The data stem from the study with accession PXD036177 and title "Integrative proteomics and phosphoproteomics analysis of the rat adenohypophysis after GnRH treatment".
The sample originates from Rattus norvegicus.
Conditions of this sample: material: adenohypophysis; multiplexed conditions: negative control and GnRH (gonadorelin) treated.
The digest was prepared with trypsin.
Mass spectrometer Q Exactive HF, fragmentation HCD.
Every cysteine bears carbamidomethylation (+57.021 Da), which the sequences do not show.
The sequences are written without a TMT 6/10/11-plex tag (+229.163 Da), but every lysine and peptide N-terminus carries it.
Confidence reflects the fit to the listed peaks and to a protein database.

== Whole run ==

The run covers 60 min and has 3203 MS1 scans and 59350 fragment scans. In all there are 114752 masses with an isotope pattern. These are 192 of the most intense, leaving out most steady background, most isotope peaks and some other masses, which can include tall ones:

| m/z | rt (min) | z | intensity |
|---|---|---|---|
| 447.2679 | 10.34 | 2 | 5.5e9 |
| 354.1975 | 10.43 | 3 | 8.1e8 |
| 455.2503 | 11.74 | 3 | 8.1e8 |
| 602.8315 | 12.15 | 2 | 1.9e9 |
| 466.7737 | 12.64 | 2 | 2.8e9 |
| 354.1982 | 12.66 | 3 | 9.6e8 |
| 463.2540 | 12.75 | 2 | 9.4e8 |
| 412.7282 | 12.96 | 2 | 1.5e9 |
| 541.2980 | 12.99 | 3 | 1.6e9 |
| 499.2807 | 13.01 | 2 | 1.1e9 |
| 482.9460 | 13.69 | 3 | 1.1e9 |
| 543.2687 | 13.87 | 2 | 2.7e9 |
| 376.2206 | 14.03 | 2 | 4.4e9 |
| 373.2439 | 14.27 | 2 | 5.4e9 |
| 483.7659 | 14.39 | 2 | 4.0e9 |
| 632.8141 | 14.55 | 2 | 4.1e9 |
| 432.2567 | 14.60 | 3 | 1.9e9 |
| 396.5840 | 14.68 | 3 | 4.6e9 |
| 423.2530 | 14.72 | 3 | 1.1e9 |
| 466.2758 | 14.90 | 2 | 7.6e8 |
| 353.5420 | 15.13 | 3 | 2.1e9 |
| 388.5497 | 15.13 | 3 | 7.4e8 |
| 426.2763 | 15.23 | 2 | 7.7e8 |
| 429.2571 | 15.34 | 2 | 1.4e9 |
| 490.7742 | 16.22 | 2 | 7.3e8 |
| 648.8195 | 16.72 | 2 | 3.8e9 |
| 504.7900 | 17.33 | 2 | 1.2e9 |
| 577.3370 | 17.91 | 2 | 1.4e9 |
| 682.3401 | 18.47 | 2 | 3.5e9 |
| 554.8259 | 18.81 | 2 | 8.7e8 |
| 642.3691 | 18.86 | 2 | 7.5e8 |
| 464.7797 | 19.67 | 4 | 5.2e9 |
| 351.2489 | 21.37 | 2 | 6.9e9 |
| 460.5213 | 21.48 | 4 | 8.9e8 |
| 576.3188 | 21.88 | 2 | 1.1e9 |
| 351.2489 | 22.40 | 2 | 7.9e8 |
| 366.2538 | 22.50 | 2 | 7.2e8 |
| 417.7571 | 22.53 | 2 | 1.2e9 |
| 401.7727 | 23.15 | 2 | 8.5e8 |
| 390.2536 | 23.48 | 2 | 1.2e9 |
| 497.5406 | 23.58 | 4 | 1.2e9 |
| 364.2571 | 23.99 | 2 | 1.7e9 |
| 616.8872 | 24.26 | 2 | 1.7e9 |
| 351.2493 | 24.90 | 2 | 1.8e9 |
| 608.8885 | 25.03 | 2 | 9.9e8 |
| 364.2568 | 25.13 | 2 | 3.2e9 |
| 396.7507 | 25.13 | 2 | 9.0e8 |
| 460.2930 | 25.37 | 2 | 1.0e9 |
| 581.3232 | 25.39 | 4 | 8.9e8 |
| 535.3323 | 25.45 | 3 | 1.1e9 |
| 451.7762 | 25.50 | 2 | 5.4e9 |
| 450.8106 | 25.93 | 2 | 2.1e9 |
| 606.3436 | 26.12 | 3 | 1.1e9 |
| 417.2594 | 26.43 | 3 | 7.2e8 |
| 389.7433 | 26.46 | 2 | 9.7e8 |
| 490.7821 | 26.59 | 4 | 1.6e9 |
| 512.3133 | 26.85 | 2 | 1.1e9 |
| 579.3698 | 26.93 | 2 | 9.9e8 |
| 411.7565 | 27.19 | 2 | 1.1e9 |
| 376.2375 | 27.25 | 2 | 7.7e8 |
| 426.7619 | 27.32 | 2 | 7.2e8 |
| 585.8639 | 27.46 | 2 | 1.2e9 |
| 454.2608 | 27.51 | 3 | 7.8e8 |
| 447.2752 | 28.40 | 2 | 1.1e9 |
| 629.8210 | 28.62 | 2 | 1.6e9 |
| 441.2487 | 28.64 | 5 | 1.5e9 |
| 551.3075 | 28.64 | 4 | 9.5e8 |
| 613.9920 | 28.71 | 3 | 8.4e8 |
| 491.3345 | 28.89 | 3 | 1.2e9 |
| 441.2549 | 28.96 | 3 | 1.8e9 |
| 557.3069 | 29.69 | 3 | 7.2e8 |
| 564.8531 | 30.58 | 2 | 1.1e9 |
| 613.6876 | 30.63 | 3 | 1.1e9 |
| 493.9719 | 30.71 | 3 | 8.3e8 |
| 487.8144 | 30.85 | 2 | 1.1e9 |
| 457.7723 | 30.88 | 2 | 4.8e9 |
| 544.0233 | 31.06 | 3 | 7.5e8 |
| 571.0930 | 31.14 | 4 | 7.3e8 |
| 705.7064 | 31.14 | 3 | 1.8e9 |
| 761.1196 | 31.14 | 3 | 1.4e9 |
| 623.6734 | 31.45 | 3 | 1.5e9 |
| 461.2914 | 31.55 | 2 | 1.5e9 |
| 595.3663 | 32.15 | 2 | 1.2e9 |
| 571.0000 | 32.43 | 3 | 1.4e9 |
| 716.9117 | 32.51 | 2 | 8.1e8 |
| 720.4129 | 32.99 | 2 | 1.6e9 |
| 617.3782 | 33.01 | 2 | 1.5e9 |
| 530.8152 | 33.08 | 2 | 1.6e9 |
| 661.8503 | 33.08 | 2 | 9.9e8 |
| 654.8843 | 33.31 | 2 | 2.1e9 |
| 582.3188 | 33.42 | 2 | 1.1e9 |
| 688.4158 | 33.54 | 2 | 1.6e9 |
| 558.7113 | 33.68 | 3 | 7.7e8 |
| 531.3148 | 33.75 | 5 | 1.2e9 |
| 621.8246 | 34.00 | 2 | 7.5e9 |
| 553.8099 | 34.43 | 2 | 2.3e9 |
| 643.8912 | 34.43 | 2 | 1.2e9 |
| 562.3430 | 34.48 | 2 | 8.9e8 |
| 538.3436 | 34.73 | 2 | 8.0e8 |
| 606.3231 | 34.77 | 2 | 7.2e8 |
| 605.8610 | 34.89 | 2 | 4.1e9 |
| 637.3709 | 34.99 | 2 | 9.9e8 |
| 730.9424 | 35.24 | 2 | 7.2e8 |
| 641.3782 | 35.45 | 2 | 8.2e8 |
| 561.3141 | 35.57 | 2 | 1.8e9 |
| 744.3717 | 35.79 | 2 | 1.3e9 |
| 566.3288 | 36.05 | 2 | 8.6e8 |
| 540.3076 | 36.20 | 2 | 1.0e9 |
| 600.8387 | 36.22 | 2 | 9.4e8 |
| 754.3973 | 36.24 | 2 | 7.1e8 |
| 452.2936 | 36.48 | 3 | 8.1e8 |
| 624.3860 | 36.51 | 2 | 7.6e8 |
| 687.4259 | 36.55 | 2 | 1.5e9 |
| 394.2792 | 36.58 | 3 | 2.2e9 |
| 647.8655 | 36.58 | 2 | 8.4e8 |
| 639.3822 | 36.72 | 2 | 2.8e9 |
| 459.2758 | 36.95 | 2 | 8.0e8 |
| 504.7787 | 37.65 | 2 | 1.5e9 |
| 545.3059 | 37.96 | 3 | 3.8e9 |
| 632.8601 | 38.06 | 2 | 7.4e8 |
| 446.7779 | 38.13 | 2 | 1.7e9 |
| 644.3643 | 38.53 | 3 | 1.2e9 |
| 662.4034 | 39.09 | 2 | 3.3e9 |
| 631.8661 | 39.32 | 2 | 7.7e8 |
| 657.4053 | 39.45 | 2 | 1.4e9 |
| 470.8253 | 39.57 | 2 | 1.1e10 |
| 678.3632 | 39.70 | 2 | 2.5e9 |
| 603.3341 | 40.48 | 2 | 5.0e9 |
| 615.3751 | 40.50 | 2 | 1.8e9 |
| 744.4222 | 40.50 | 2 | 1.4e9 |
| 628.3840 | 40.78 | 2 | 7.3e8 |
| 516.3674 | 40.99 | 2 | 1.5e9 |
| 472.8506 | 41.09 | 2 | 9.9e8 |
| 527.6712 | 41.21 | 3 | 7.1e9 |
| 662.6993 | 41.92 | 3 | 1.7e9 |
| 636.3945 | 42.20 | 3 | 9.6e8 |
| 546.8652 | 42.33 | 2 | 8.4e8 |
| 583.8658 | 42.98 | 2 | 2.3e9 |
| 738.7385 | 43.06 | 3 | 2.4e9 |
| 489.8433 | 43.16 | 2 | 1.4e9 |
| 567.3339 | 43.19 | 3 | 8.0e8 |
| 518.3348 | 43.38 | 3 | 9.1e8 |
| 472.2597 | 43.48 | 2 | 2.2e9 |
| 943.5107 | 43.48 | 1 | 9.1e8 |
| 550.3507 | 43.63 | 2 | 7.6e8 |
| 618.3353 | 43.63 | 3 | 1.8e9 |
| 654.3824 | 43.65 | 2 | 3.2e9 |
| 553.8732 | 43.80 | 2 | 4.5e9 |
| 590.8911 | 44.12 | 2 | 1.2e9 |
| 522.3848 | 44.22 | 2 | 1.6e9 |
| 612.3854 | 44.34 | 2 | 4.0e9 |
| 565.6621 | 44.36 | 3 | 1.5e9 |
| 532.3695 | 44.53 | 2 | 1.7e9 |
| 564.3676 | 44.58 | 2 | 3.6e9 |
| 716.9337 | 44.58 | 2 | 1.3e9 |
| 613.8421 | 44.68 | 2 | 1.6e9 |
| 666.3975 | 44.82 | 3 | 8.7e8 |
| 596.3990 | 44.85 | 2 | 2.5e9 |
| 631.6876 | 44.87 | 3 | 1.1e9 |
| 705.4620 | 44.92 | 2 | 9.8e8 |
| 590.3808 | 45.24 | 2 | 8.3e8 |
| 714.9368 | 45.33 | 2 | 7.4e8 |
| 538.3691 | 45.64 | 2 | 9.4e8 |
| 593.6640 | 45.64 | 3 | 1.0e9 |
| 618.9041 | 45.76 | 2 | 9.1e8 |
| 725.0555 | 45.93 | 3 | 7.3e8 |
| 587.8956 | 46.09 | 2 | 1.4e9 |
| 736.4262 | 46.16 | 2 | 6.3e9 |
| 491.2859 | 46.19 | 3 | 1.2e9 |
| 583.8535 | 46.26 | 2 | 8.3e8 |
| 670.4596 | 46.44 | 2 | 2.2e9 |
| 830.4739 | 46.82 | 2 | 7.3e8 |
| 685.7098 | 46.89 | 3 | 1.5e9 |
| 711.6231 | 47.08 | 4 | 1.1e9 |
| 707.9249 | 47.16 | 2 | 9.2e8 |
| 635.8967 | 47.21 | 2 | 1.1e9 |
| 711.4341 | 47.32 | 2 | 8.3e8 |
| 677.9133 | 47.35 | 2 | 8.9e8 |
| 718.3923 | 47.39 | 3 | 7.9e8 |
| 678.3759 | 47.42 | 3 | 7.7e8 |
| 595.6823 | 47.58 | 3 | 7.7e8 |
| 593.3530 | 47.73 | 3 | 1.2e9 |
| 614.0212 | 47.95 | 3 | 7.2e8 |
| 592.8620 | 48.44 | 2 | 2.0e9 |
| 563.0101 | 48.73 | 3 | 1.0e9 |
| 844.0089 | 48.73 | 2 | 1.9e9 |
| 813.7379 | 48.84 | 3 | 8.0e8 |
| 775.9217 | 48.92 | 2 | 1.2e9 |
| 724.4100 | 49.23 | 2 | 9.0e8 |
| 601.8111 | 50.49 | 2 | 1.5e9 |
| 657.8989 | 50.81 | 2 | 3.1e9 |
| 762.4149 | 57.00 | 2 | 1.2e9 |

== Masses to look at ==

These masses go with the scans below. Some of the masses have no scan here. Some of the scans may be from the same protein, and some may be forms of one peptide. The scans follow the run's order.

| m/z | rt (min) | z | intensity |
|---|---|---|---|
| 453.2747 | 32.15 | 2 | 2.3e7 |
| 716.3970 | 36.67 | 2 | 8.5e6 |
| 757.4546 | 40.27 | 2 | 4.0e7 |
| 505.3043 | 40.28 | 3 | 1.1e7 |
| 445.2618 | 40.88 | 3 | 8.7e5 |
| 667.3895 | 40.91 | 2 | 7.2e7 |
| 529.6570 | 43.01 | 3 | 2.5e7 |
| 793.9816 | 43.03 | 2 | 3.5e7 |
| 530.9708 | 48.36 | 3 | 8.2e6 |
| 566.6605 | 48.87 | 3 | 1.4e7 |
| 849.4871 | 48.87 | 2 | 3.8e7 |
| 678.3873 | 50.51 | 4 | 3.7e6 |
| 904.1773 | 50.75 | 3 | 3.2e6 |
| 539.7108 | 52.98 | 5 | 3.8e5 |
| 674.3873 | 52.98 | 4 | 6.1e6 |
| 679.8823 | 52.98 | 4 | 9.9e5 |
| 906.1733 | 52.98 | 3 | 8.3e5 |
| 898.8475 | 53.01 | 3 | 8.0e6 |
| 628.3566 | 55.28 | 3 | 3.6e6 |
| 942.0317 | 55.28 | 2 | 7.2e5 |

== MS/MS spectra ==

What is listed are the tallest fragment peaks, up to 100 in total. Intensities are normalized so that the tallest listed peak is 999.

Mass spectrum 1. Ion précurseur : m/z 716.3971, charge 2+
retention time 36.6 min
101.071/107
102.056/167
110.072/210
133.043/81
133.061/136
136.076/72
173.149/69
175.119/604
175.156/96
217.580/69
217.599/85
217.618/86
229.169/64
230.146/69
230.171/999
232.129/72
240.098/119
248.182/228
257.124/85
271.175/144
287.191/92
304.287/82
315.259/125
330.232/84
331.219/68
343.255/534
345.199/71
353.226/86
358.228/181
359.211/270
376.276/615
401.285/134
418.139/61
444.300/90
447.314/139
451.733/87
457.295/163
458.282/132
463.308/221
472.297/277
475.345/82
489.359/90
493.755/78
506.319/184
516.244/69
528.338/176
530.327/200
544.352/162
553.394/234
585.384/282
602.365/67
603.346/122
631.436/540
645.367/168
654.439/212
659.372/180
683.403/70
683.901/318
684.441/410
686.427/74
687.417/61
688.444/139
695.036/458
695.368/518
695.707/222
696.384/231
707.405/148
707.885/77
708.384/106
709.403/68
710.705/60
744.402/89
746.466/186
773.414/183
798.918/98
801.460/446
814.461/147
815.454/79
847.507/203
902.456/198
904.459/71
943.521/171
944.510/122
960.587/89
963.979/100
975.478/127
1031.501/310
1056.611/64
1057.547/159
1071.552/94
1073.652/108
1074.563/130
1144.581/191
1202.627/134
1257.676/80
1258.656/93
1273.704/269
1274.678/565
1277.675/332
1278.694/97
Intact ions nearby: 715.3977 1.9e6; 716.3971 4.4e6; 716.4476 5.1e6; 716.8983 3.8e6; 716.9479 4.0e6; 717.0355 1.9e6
Peptide candidates:
1. GAVAMNEELLR, near certain
Source protein: Desmoglein 2 (Dsg2, A0A8I6AG90)
Fragment matches:
- y1, 175.12
- y3, 401.29
- y4, 530.33
- y7, 904.46
- y8, 975.48
- y9, 1074.56
- b1, 287.19
- b2, 358.23
- b3, 457.30
- b4, 528.34
- b5, 659.37
- b6, 773.41
- b7, 902.46
- b8, 1031.50
- b9, 1144.58
- b10, 1257.68
- y2-NH3, 271.18
- a2, 330.23
- prec-NH3^2+, 707.89
- imm(E), 102.06
- tag ion, 230.17
- prec-NH3^2+ 13C, 708.38

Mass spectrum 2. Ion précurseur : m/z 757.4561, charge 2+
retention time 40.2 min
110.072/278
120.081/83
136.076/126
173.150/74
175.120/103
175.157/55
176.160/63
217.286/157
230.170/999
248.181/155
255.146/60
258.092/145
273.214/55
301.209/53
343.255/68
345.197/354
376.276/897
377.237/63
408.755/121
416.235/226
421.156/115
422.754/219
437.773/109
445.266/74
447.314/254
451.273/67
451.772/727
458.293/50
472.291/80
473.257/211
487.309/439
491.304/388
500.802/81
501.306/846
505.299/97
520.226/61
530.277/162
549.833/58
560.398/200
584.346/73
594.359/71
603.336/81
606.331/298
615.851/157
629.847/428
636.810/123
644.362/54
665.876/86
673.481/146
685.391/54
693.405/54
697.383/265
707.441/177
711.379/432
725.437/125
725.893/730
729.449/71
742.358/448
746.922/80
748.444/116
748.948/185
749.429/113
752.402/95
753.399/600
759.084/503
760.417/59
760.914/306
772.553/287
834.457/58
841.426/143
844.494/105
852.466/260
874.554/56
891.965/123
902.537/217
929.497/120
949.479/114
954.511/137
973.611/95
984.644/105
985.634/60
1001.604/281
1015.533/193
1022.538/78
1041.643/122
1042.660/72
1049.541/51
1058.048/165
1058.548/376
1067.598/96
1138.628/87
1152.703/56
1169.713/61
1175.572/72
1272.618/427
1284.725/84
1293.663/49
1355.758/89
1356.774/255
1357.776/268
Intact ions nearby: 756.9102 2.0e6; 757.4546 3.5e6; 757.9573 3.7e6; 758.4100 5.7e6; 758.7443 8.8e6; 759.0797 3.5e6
Peptide candidates:
1. DQGPDVLLAK, near certain
Source protein: Inter alpha-trypsin inhibitor, heavy chain 4 (Itih4, F7EYF5)
Fragment matches:
- y1, 376.28
- y2, 447.31
- y3, 560.40
- y4, 673.48
- y5, 772.55
- y8, 1041.64
- y9, 1169.71
- b1, 345.20
- b2, 473.26
- b3, 530.28
- b5, 742.36
- b6, 841.43
- b7, 954.51
- b8, 1067.60
- b9, 1138.63
- a2, 445.27
- prec-H2O^2+, 748.44
- prec-NH3^2+, 748.95
- tag ion, 230.17
Probably co-isolated: ADKEVPCYVFDDK, charge 3, m/z 758.41; its peaks: b2 416.24, y2 491.30, y3 606.33, y4 753.40, y5 852.47, b4 902.54, b5 1001.60, y6 1015.53, y8 1272.62

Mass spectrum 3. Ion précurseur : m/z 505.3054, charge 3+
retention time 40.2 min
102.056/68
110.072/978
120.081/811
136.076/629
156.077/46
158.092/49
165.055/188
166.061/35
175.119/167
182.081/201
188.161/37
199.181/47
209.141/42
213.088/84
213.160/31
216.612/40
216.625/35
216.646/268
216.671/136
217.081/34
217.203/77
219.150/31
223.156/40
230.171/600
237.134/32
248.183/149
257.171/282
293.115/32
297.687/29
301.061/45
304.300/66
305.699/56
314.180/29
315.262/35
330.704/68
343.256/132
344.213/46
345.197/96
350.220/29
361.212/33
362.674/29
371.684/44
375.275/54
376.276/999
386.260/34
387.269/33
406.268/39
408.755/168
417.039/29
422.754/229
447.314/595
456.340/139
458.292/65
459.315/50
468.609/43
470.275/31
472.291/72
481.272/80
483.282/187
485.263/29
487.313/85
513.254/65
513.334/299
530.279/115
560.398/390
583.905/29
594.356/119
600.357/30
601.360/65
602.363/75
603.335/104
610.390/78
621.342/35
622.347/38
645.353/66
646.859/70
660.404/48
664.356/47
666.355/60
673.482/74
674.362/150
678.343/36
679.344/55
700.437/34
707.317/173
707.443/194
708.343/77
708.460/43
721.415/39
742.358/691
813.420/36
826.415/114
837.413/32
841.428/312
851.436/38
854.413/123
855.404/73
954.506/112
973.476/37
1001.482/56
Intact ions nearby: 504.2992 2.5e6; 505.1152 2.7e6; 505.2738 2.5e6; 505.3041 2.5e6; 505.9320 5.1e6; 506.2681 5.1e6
The same neutral mass as scan 2, at another charge and at about the same time. Recurring here: that scan's b3, b5, b6, b7, y1, y2, y3 and y4.
Peptide candidates:
1. DQGPDVLLAK, near certain
Source protein: Inter alpha-trypsin inhibitor, heavy chain 4 (Itih4, F7EYF5)
Fragment matches:
- y1, 376.28
- y2, 447.31
- y3, 560.40
- y4, 673.48
- b1, 345.20
- b3, 530.28
- b5, 742.36
- b6, 841.43
- b7, 954.51
- b3-NH3, 513.25
- tag ion, 230.17

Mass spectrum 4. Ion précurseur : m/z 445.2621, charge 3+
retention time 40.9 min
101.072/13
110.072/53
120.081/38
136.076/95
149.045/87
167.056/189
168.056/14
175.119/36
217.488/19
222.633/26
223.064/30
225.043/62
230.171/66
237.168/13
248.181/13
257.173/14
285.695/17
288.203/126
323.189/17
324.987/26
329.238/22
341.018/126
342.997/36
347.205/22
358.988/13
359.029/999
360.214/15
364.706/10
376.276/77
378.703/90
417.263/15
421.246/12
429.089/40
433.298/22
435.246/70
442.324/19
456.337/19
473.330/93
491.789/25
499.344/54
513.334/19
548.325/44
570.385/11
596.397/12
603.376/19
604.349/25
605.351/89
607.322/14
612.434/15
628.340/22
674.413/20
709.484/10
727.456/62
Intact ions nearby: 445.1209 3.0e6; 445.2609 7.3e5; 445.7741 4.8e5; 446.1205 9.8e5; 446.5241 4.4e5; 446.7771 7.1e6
Peptide candidates:
1. VLGIDYPATR, very likely
Source protein: Inter alpha-trypsin inhibitor, heavy chain 4 (Itih4, F7EYF5)
Fragment matches:
- y1, 175.12
- y3, 347.21
- y4^2+, 222.63
- y5, 607.32
- b1, 329.24
- b2, 442.32
- b3, 499.34
- b4, 612.43
- b5, 727.46
- imm(Y), 136.08
- tag ion, 230.17

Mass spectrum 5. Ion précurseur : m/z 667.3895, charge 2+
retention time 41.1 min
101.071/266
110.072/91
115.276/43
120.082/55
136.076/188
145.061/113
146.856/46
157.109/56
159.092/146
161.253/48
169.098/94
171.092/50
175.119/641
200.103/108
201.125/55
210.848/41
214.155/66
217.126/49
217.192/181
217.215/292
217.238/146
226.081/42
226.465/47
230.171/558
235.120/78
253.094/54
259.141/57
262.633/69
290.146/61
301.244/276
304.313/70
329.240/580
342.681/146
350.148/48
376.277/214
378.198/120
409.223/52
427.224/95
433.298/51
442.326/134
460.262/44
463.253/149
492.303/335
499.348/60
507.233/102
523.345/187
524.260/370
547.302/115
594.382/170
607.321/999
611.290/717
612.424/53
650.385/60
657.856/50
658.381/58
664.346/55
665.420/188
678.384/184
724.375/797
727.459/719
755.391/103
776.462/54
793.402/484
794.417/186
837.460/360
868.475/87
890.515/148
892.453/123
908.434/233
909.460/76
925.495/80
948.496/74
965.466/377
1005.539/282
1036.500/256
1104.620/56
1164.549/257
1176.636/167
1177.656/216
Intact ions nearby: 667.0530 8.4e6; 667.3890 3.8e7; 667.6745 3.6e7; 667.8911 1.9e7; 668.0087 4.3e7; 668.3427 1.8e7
The same neutral mass as scan 4, in a different charge state and at about the same time. The peaks in common include that scan's b1, b2, b3, b4, b5, y1 and y5.
Peptide candidates:
1. VLGIDYPATR, near certain
Source protein: Inter alpha-trypsin inhibitor, heavy chain 4 (Itih4, F7EYF5)
Fragment matches:
- y1, 175.12
- y5, 607.32
- y8, 892.45
- y9, 1005.54
- b1, 329.24
- b2, 442.33
- b3, 499.35
- b4, 612.42
- b5, 727.46
- b6, 890.52
- y1-H2O, 157.11
- y2-NH3, 259.14
- y4-NH3, 427.22
- a1, 301.24
- prec-H2O^2+, 658.38
- imm(Y), 136.08
- tag ion, 230.17

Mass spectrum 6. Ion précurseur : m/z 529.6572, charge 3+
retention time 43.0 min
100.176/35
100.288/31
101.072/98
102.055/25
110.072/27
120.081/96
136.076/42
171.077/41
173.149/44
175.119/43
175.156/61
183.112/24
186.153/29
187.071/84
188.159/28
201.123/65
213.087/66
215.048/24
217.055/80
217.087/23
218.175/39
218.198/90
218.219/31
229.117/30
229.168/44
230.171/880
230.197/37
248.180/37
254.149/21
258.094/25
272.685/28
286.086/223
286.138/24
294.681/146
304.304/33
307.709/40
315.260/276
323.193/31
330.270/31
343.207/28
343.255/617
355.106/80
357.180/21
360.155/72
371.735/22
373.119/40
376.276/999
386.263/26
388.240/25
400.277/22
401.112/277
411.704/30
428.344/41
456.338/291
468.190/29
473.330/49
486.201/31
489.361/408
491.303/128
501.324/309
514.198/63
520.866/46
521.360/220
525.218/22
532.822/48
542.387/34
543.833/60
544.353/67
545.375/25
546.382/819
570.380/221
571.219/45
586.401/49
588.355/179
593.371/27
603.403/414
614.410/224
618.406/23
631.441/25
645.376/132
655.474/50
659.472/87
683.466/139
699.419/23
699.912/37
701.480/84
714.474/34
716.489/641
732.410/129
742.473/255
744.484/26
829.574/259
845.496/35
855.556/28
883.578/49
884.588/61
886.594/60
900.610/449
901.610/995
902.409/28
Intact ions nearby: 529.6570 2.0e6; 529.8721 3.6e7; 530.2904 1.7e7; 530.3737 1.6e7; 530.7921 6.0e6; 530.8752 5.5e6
Peptide candidates:
1. TGLLQLSGPDK, near certain
Source protein: Inter alpha-trypsin inhibitor, heavy chain 4 (Itih4, F7EYF5)
Fragment matches:
- y1, 376.28
- y2, 491.30
- y3, 588.36
- y3^2+, 294.68
- y4, 645.38
- y4^2+, 323.19
- y5, 732.41
- y6, 845.50
- b2, 388.24
- b3, 501.32
- b4, 614.41
- b5, 742.47
- b6, 855.56
- a3, 473.33
- a5, 714.47
- imm(Q), 101.07
- tag ion, 230.17

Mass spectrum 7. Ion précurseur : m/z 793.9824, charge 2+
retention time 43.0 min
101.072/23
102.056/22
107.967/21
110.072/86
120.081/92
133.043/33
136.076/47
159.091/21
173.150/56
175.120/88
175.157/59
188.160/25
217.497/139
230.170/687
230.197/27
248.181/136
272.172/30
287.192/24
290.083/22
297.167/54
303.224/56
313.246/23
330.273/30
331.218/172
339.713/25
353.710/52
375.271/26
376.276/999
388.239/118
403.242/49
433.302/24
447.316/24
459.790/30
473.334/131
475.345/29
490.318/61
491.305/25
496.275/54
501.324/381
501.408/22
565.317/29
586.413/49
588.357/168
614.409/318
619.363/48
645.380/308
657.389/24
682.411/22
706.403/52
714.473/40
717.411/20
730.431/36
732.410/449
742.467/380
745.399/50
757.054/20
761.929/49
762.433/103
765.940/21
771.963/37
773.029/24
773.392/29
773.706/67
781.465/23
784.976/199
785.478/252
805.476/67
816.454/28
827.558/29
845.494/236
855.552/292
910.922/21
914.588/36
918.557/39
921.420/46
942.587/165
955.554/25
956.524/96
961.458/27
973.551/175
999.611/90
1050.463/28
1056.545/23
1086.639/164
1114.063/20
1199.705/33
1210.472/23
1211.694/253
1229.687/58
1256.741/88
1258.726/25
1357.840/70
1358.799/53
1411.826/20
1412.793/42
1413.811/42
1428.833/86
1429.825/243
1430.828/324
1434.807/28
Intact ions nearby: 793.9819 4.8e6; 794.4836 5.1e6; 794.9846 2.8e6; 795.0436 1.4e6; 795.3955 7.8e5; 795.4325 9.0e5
Same neutral mass as scan 6, at another charge and at about the same time. Recurring here: that scan's b5, b6, y1, y2, y3, y4, y5 and y6.
Peptide candidates:
1. TGLLQLSGPDK, near certain
Source protein: Inter alpha-trypsin inhibitor, heavy chain 4 (Itih4, F7EYF5)
Fragment matches:
- y1, 376.28
- y2, 491.31
- y3, 588.36
- y4, 645.38
- y5, 732.41
- y6, 845.49
- y7, 973.55
- y8, 1086.64
- y10, 1256.74
- b1, 331.22
- b2, 388.24
- b3, 501.32
- b4, 614.41
- b5, 742.47
- b6, 855.55
- b7, 942.59
- b8, 999.61
- b10, 1211.69
- y7-NH3, 956.52
- a1, 303.22
- a3, 473.33
- a4, 586.41
- a5, 714.47
- a6, 827.56
- a7, 914.59
- prec-H2O^2+, 784.98
- imm(Q), 101.07
- tag ion, 230.17
- prec-H2O^2+ 13C, 785.48

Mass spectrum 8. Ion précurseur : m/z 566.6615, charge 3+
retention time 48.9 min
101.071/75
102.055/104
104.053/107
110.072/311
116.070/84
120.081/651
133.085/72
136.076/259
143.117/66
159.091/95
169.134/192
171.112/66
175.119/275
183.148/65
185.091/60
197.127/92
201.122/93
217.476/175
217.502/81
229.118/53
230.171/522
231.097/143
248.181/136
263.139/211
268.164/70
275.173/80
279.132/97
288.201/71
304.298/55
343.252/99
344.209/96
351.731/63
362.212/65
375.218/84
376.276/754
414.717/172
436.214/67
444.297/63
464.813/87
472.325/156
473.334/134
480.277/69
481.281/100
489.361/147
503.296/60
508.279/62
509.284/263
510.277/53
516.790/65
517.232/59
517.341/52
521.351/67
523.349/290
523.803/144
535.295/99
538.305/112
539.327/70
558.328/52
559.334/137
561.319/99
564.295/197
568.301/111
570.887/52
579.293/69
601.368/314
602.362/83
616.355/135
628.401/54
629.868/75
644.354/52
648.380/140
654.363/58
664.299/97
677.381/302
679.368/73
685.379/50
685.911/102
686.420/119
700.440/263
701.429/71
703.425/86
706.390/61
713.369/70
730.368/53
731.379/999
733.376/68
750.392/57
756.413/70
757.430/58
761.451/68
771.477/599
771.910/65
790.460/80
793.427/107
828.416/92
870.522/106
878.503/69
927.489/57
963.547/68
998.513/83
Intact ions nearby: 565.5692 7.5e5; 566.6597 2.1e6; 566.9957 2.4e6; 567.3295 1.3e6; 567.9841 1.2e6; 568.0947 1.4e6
Peptide candidates:
1. TLDGDPVAVEALLR, near certain
Source protein: Cysteine sulfinic acid decarboxylase (Csad, Q64611)
Fragment matches:
- y1, 175.12
- y2, 288.20
- y4, 472.33
- y5, 601.37
- y6, 700.44
- y7, 771.48
- b2, 444.30
- b3, 559.33
- b4, 616.36
- b5, 731.38
- b6, 828.42
- b7, 927.49
- y11-H2O^2+, 561.32
- b5-H2O, 713.37
- internal PVA, 268.16
- imm(E), 102.06
- tag ion, 230.17

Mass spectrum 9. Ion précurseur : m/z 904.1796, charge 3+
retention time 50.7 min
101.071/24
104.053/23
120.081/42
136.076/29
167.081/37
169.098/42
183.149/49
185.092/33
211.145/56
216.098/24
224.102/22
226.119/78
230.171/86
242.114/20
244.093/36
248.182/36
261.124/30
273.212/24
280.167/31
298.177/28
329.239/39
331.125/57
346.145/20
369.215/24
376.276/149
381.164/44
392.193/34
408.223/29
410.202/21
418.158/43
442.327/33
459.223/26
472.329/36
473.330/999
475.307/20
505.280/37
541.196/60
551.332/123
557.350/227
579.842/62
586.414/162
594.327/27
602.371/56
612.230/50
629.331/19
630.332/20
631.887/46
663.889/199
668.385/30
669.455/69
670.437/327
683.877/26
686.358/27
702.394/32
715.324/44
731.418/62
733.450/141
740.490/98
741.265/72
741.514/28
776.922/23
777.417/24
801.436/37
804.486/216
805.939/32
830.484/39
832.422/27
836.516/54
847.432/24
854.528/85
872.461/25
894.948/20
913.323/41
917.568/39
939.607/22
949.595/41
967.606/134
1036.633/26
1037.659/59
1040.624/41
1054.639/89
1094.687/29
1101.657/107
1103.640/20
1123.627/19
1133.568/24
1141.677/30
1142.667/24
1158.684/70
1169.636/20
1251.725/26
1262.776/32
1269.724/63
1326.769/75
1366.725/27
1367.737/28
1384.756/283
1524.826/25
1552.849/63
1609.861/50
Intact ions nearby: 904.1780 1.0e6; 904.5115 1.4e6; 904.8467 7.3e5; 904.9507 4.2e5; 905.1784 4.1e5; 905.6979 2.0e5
Peptide candidates:
1. VLDLPSLSSQDPAGPSLAM[+15.9949]LPK, near certain
Source protein: Inter alpha-trypsin inhibitor, heavy chain 4 (Itih4, F7EYF5)
Fragment matches:
- y1, 376.28
- y2, 473.33
- y3, 586.41
- y4, 733.45
- y5, 804.49
- y6, 917.57
- y8, 1101.66
- y8^2+, 551.33
- y9, 1158.68
- y9^2+, 579.84
- y11, 1326.77
- y11^2+, 663.89
- y15^2+, 872.46
- b1, 329.24
- b2, 442.33
- b3, 557.35
- b4, 670.44
- b6, 854.53
- b7, 967.61
- b8, 1054.64
- b9, 1141.68
- b10, 1269.72
- b11, 1384.76
- b13, 1552.85
- b14, 1609.86
- y4-CH4SO, 669.46
- y5-CH4SO, 740.49
- y8-CH4SO, 1037.66
- y9-CH4SO, 1094.69
- y11-CH4SO, 1262.78
- y11-CH4SO^2+, 631.89
- y13-NH3^2+, 776.92
- b6-H2O, 836.52
- b7-H2O, 949.60
- b8-H2O, 1036.63
- b10-H2O, 1251.73
- b11-NH3, 1367.74
- a7, 939.61
- internal PS-H2O, 167.08
- internal PA, 169.10
- internal LP-CO, 183.15
- internal PS, 185.09
- internal LP, 211.15
- internal SQ, 216.10
- internal GPS-H2O, 224.10
- internal PAG, 226.12
- internal GPS, 242.11
- internal QD, 244.09
- internal LPS-H2O, 280.17
- internal LPS, 298.18
- internal SQD, 331.13
- internal PSLA, 369.22
- internal PAGPS, 410.20
- internal SSQD, 418.16
- internal PSLAM[+15.9949]L, 629.33
- imm(Q), 101.07
- imm(M), 104.05
- tag ion, 230.17
- y13-NH3^2+ 13C, 777.42

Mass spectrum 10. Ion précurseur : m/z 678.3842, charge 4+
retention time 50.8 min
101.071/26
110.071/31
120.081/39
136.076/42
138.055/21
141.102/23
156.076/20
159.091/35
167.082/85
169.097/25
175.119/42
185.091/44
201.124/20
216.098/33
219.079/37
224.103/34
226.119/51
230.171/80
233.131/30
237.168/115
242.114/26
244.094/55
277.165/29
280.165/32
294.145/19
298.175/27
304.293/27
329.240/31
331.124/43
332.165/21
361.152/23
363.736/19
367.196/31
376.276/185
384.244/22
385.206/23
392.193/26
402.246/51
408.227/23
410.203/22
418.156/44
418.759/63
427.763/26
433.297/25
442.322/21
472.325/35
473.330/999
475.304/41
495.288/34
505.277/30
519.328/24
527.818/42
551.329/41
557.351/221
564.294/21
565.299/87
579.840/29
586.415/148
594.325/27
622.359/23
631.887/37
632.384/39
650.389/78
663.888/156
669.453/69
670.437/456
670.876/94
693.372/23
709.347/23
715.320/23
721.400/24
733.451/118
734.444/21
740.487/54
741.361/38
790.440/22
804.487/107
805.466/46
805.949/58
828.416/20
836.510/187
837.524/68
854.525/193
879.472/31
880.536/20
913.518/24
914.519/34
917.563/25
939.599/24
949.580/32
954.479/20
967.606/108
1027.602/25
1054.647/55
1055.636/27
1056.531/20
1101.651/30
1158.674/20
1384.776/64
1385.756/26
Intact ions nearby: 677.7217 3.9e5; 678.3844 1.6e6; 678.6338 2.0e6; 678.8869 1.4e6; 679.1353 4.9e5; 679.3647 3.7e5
The same neutral mass as scan 9, in a different charge state and at about the same time. Recurring here: that scan's y4, y5, y6, y8, y8^2+, y9, y9^2+ and y11^2+.
Peptide candidates:
1. VLDLPSLSSQDPAGPSLAM[+15.9949]LPK, near certain
Source protein: Inter alpha-trypsin inhibitor, heavy chain 4 (Itih4, F7EYF5)
Fragment matches:
- y1, 376.28
- y2, 473.33
- y2^2+, 237.17
- y3, 586.42
- y4, 733.45
- y5, 804.49
- y6, 917.56
- y8, 1101.65
- y8^2+, 551.33
- y9, 1158.67
- y9^2+, 579.84
- y11^2+, 663.89
- y12^2+, 721.40
- b1, 329.24
- b2, 442.32
- b3, 557.35
- b4, 670.44
- b6, 854.53
- b7, 967.61
- b8, 1054.65
- b11, 1384.78
- y4-CH4SO, 669.45
- y5-CH4SO, 740.49
- y11-CH4SO^2+, 631.89
- b6-H2O, 836.51
- b7-H2O, 949.58
- internal PA-CO, 141.10
- internal PS-H2O, 167.08
- internal PA, 169.10
- internal PS, 185.09
- internal SL, 201.12
- internal SQ, 216.10
- internal AM[+15.9949], 219.08
- internal GPS-H2O, 224.10
- internal PAG, 226.12
- internal GPS, 242.11
- internal QD, 244.09
- internal LPS-H2O, 280.17
- internal LPS, 298.18
- internal SQD, 331.12
- internal LAM[+15.9949], 332.17
- internal PSLS, 385.21
- internal PAGPS, 410.20
- internal SSQD, 418.16
- imm(Q), 101.07
- tag ion, 230.17
- y11-CH4SO^2+ 13C, 632.38

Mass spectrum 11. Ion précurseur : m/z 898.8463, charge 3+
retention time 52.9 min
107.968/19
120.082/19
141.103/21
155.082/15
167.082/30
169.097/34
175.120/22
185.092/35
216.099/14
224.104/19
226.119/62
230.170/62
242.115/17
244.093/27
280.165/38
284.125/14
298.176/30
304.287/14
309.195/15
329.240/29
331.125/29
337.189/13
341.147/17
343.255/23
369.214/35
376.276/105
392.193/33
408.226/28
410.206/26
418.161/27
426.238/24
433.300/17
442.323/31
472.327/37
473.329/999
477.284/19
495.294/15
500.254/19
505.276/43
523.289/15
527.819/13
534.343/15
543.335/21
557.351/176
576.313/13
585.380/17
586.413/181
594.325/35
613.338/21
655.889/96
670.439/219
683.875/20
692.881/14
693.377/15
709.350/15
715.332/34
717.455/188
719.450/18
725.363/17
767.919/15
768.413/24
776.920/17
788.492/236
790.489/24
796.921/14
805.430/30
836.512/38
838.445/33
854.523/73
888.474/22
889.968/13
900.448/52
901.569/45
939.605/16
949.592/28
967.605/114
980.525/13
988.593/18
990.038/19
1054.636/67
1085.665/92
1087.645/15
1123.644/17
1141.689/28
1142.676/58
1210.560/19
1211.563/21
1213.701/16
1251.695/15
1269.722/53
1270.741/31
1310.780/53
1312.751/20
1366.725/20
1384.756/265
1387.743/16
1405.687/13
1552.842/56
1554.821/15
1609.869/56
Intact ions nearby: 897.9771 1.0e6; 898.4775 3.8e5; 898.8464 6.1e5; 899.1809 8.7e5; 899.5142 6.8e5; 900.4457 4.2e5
Relative to scan 10, the neutral mass is about 15.99 Da lighter. The peaks in common include that scan's b4, b6, b7, b8, b11, y1, y2 and y3. Shifted by that mass, divided by the ion's charge: scan 10's y4 to 717.46, y5 to 788.49, y6 to 901.57, y8 to 1085.67, y8^2+ to 543.34.
Peptide candidates:
1. VLDLPSLSSQDPAGPSLAMLPK, near certain
Source protein: Inter alpha-trypsin inhibitor, heavy chain 4 (Itih4, F7EYF5)
Fragment matches:
- y1, 376.28
- y2, 473.33
- y3, 586.41
- y4, 717.46
- y5, 788.49
- y6, 901.57
- y8, 1085.67
- y8^2+, 543.34
- y9, 1142.68
- y11, 1310.78
- y11^2+, 655.89
- b1, 329.24
- b2, 442.32
- b3, 557.35
- b4, 670.44
- b6, 854.52
- b7, 967.61
- b8, 1054.64
- b10, 1269.72
- b11, 1384.76
- b13, 1552.84
- b14, 1609.87
- b6-H2O, 836.51
- b7-H2O, 949.59
- a7, 939.61
- internal PA-CO, 141.10
- internal GP, 155.08
- internal PS-H2O, 167.08
- internal PA, 169.10
- internal PS, 185.09
- internal SQ, 216.10
- internal GPS-H2O, 224.10
- internal PAG, 226.12
- internal GPS, 242.12
- internal QD, 244.09
- internal LPS-H2O, 280.17
- internal DPA, 284.13
- internal LPS, 298.18
- internal SQD, 331.13
- internal QDP, 341.15
- internal PSLA, 369.21
- internal PAGPS, 410.21
- internal SSQD, 418.16
- internal PSLAM, 500.25
- internal PAGPSL, 523.29
- internal PSLAML, 613.34
- tag ion, 230.17

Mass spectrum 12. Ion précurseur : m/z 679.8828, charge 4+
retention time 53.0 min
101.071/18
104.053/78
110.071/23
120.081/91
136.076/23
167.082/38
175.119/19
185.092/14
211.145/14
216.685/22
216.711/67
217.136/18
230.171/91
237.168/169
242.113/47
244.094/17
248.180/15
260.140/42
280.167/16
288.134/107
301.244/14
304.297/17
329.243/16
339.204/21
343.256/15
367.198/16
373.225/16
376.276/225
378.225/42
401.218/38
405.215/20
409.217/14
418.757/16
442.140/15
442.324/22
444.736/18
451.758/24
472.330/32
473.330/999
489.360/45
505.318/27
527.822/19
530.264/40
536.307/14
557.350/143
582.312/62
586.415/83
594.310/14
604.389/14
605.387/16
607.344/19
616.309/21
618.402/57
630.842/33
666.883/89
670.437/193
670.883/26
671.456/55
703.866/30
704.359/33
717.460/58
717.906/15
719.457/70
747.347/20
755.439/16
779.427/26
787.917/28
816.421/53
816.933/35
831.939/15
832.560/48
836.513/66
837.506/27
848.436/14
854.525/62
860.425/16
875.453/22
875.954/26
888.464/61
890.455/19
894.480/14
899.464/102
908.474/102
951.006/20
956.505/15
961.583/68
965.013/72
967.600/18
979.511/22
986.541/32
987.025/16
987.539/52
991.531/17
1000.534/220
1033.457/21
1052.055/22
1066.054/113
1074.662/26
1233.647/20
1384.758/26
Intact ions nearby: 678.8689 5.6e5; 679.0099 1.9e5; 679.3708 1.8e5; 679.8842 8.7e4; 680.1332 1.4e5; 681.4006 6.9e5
Peptide candidates: unknown

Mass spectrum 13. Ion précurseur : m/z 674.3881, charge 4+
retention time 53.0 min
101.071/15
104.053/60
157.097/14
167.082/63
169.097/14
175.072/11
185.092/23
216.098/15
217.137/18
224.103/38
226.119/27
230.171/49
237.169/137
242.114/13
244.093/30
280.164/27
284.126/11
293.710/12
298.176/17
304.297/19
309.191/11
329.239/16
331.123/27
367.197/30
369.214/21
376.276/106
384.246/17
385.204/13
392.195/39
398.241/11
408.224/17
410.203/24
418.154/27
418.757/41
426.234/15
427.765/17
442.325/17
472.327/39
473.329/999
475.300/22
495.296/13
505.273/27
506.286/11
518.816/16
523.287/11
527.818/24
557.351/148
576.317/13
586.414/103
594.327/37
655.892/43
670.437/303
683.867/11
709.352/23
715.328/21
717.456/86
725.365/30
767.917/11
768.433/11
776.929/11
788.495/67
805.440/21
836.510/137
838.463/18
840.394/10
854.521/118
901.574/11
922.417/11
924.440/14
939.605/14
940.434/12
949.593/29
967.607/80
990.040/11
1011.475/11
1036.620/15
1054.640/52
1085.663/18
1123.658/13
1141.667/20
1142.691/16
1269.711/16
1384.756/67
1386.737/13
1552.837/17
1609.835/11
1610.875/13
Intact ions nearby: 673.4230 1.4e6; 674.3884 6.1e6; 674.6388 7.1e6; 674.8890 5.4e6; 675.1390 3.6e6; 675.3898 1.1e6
Same neutral mass as scan 11, in a different charge state and at about the same time. The peaks in common include scan 11's y2, y3, y4, y5, y6, y8, y9 and y11^2+.
Peptide candidates:
1. VLDLPSLSSQDPAGPSLAMLPK, near certain
Source protein: Inter alpha-trypsin inhibitor, heavy chain 4 (Itih4, F7EYF5)
Fragment matches:
- y1, 376.28
- y2, 473.33
- y2^2+, 237.17
- y3, 586.41
- y3^2+, 293.71
- y4, 717.46
- y5, 788.50
- y6, 901.57
- y8, 1085.66
- y9, 1142.69
- y11^2+, 655.89
- b1, 329.24
- b2, 442.33
- b3, 557.35
- b4, 670.44
- b6, 854.52
- b7, 967.61
- b8, 1054.64
- b9, 1141.67
- b11, 1384.76
- b13, 1552.84
- y13-H2O^2+, 768.43
- b6-H2O, 836.51
- b7-H2O, 949.59
- b8-H2O, 1036.62
- b9-H2O, 1123.66
- a7, 939.61
- internal PS-CO, 157.10
- internal PS-H2O, 167.08
- internal PA, 169.10
- internal SS, 175.07
- internal PS, 185.09
- internal SQ, 216.10
- internal GPS-H2O, 224.10
- internal PAG, 226.12
- internal GPS, 242.11
- internal QD, 244.09
- internal DPA, 284.13
- internal LPS, 298.18
- internal SQD, 331.12
- internal PSLA, 369.21
- internal PAGPS, 410.20
- internal PAGPSL, 523.29
- imm(Q), 101.07
- imm(M), 104.05
- tag ion, 230.17

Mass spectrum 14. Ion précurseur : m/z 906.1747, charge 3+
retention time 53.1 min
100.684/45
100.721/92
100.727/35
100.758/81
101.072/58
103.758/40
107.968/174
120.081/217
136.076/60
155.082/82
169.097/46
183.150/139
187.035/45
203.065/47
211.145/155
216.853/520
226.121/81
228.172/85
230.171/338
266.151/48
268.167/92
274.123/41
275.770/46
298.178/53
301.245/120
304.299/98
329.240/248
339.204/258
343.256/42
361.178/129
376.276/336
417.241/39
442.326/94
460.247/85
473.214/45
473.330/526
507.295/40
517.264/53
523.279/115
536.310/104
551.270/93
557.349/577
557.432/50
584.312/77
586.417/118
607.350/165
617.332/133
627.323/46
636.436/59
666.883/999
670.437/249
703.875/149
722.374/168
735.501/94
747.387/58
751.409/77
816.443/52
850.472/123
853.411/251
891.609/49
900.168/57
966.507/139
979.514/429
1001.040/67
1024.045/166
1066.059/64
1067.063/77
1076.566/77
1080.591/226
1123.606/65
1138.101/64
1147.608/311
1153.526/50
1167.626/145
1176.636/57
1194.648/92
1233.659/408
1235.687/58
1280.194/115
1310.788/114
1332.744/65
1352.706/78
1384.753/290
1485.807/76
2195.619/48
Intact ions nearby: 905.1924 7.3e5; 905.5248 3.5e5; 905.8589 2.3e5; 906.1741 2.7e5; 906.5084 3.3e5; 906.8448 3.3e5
Peptide candidates: unassigned

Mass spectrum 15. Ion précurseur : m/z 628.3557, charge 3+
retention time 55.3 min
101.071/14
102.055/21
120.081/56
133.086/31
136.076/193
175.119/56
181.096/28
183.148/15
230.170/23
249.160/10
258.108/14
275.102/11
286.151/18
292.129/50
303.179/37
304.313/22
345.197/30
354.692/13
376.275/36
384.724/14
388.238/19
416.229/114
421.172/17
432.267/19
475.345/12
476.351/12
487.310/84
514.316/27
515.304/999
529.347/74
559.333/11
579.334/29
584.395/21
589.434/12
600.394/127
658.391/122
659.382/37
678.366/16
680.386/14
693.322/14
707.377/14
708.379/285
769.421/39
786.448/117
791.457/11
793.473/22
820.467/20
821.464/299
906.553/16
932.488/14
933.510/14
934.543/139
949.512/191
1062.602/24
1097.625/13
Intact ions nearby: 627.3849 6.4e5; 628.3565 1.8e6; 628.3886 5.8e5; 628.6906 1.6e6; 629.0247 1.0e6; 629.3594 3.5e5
Peptide candidates:
1. TTFELIYQELLQR, near certain
Source protein: Inter alpha-trypsin inhibitor, heavy chain 4 (Itih4, F7EYF5)
Fragment matches:
- y1, 175.12
- y2, 303.18
- y4, 529.35
- y5, 658.39
- y6, 786.45
- y7, 949.51
- y8, 1062.60
- b2, 432.27
- b3, 579.33
- b4, 708.38
- b5, 821.46
- b6, 934.54
- y2-NH3, 286.15
- y6-NH3, 769.42
- y6-H2O^2+, 384.72
- y7-NH3, 932.49
- a4, 680.39
- a5, 793.47
- a6, 906.55
- internal QE, 258.11
- internal YQ, 292.13
- internal YQE, 421.17
- imm(Q), 101.07
- imm(E), 102.06
- imm(F), 120.08
- imm(Y), 136.08
- tag ion, 230.17

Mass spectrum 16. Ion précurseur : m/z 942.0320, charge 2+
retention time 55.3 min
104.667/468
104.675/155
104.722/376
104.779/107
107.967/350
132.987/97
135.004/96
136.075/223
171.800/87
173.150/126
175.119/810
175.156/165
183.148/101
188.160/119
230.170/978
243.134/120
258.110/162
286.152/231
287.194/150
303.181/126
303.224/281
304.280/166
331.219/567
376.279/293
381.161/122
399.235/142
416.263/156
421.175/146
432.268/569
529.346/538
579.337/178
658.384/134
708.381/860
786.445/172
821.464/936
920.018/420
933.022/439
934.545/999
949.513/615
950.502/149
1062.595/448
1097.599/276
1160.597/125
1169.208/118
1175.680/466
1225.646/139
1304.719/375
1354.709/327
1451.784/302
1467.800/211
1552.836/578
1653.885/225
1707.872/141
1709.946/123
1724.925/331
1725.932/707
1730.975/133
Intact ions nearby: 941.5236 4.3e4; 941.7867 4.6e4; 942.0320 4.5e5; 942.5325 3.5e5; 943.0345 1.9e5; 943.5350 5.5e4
Same neutral mass as scan 15, in a different charge state and at about the same time. Shared peaks include scan 15's b6, y1, y2, y4, y5, y6, y7 and y8.
Peptide candidates:
1. TTFELIYQELLQR, near certain
Source protein: Inter alpha-trypsin inhibitor, heavy chain 4 (Itih4, F7EYF5)
Fragment matches:
- y1, 175.12
- y2, 303.18
- y3, 416.26
- y4, 529.35
- y5, 658.38
- y6, 786.45
- y7, 949.51
- y8, 1062.60
- y9, 1175.68
- y10, 1304.72
- y11, 1451.78
- y12, 1552.84
- b1, 331.22
- b2, 432.27
- b3, 579.34
- b4, 708.38
- b5, 821.46
- b6, 934.55
- b7, 1097.60
- b8, 1225.65
- b9, 1354.71
- b10, 1467.80
- y2-NH3, 286.15
- y3-NH3, 399.24
- a1, 303.22
- prec-H2O^2+, 933.02
- internal EL, 243.13
- internal QE, 258.11
- internal YQE, 421.18
- imm(Y), 136.08
- tag ion, 230.17

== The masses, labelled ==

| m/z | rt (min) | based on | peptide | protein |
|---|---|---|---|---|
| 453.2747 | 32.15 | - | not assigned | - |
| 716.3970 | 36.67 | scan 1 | GAVAMNEELLR | Dsg2 |
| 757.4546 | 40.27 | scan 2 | DQGPDVLLAK | Itih4 |
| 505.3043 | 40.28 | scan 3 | DQGPDVLLAK | Itih4 |
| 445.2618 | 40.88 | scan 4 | VLGIDYPATR | Itih4 |
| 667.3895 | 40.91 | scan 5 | VLGIDYPATR | Itih4 |
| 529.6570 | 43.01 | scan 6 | TGLLQLSGPDK | Itih4 |
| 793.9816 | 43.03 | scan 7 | TGLLQLSGPDK | Itih4 |
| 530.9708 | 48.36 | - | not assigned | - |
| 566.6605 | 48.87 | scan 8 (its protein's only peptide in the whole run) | TLDGDPVAVEALLR | Csad (rests on one peptide) |
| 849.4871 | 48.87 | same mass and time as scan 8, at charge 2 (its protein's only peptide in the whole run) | TLDGDPVAVEALLR | Csad (rests on one peptide) |
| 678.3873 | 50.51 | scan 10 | VLDLPSLSSQDPAGPSLAM[+15.9949]LPK | Itih4 |
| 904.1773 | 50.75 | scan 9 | VLDLPSLSSQDPAGPSLAM[+15.9949]LPK | Itih4 |
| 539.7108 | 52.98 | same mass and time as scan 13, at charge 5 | VLDLPSLSSQDPAGPSLAMLPK | Itih4 |
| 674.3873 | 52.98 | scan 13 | VLDLPSLSSQDPAGPSLAMLPK | Itih4 |
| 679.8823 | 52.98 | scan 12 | not assigned | - |
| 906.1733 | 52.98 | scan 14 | not assigned | - |
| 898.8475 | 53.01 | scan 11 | VLDLPSLSSQDPAGPSLAMLPK | Itih4 |
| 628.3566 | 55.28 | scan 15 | TTFELIYQELLQR | Itih4 |
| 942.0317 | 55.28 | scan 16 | TTFELIYQELLQR | Itih4 |

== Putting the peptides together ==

- Scans 2, 3, 4, 5, 6, 7, 9, 10, 11, 13, 15 and 16: 5 peptides of Inter alpha-trypsin inhibitor, heavy chain 4 (Itih4, F7EYF5). These scans cover residues 140-152, 499-508, 700-721, 841-851 and 902-911 of its 933 residues.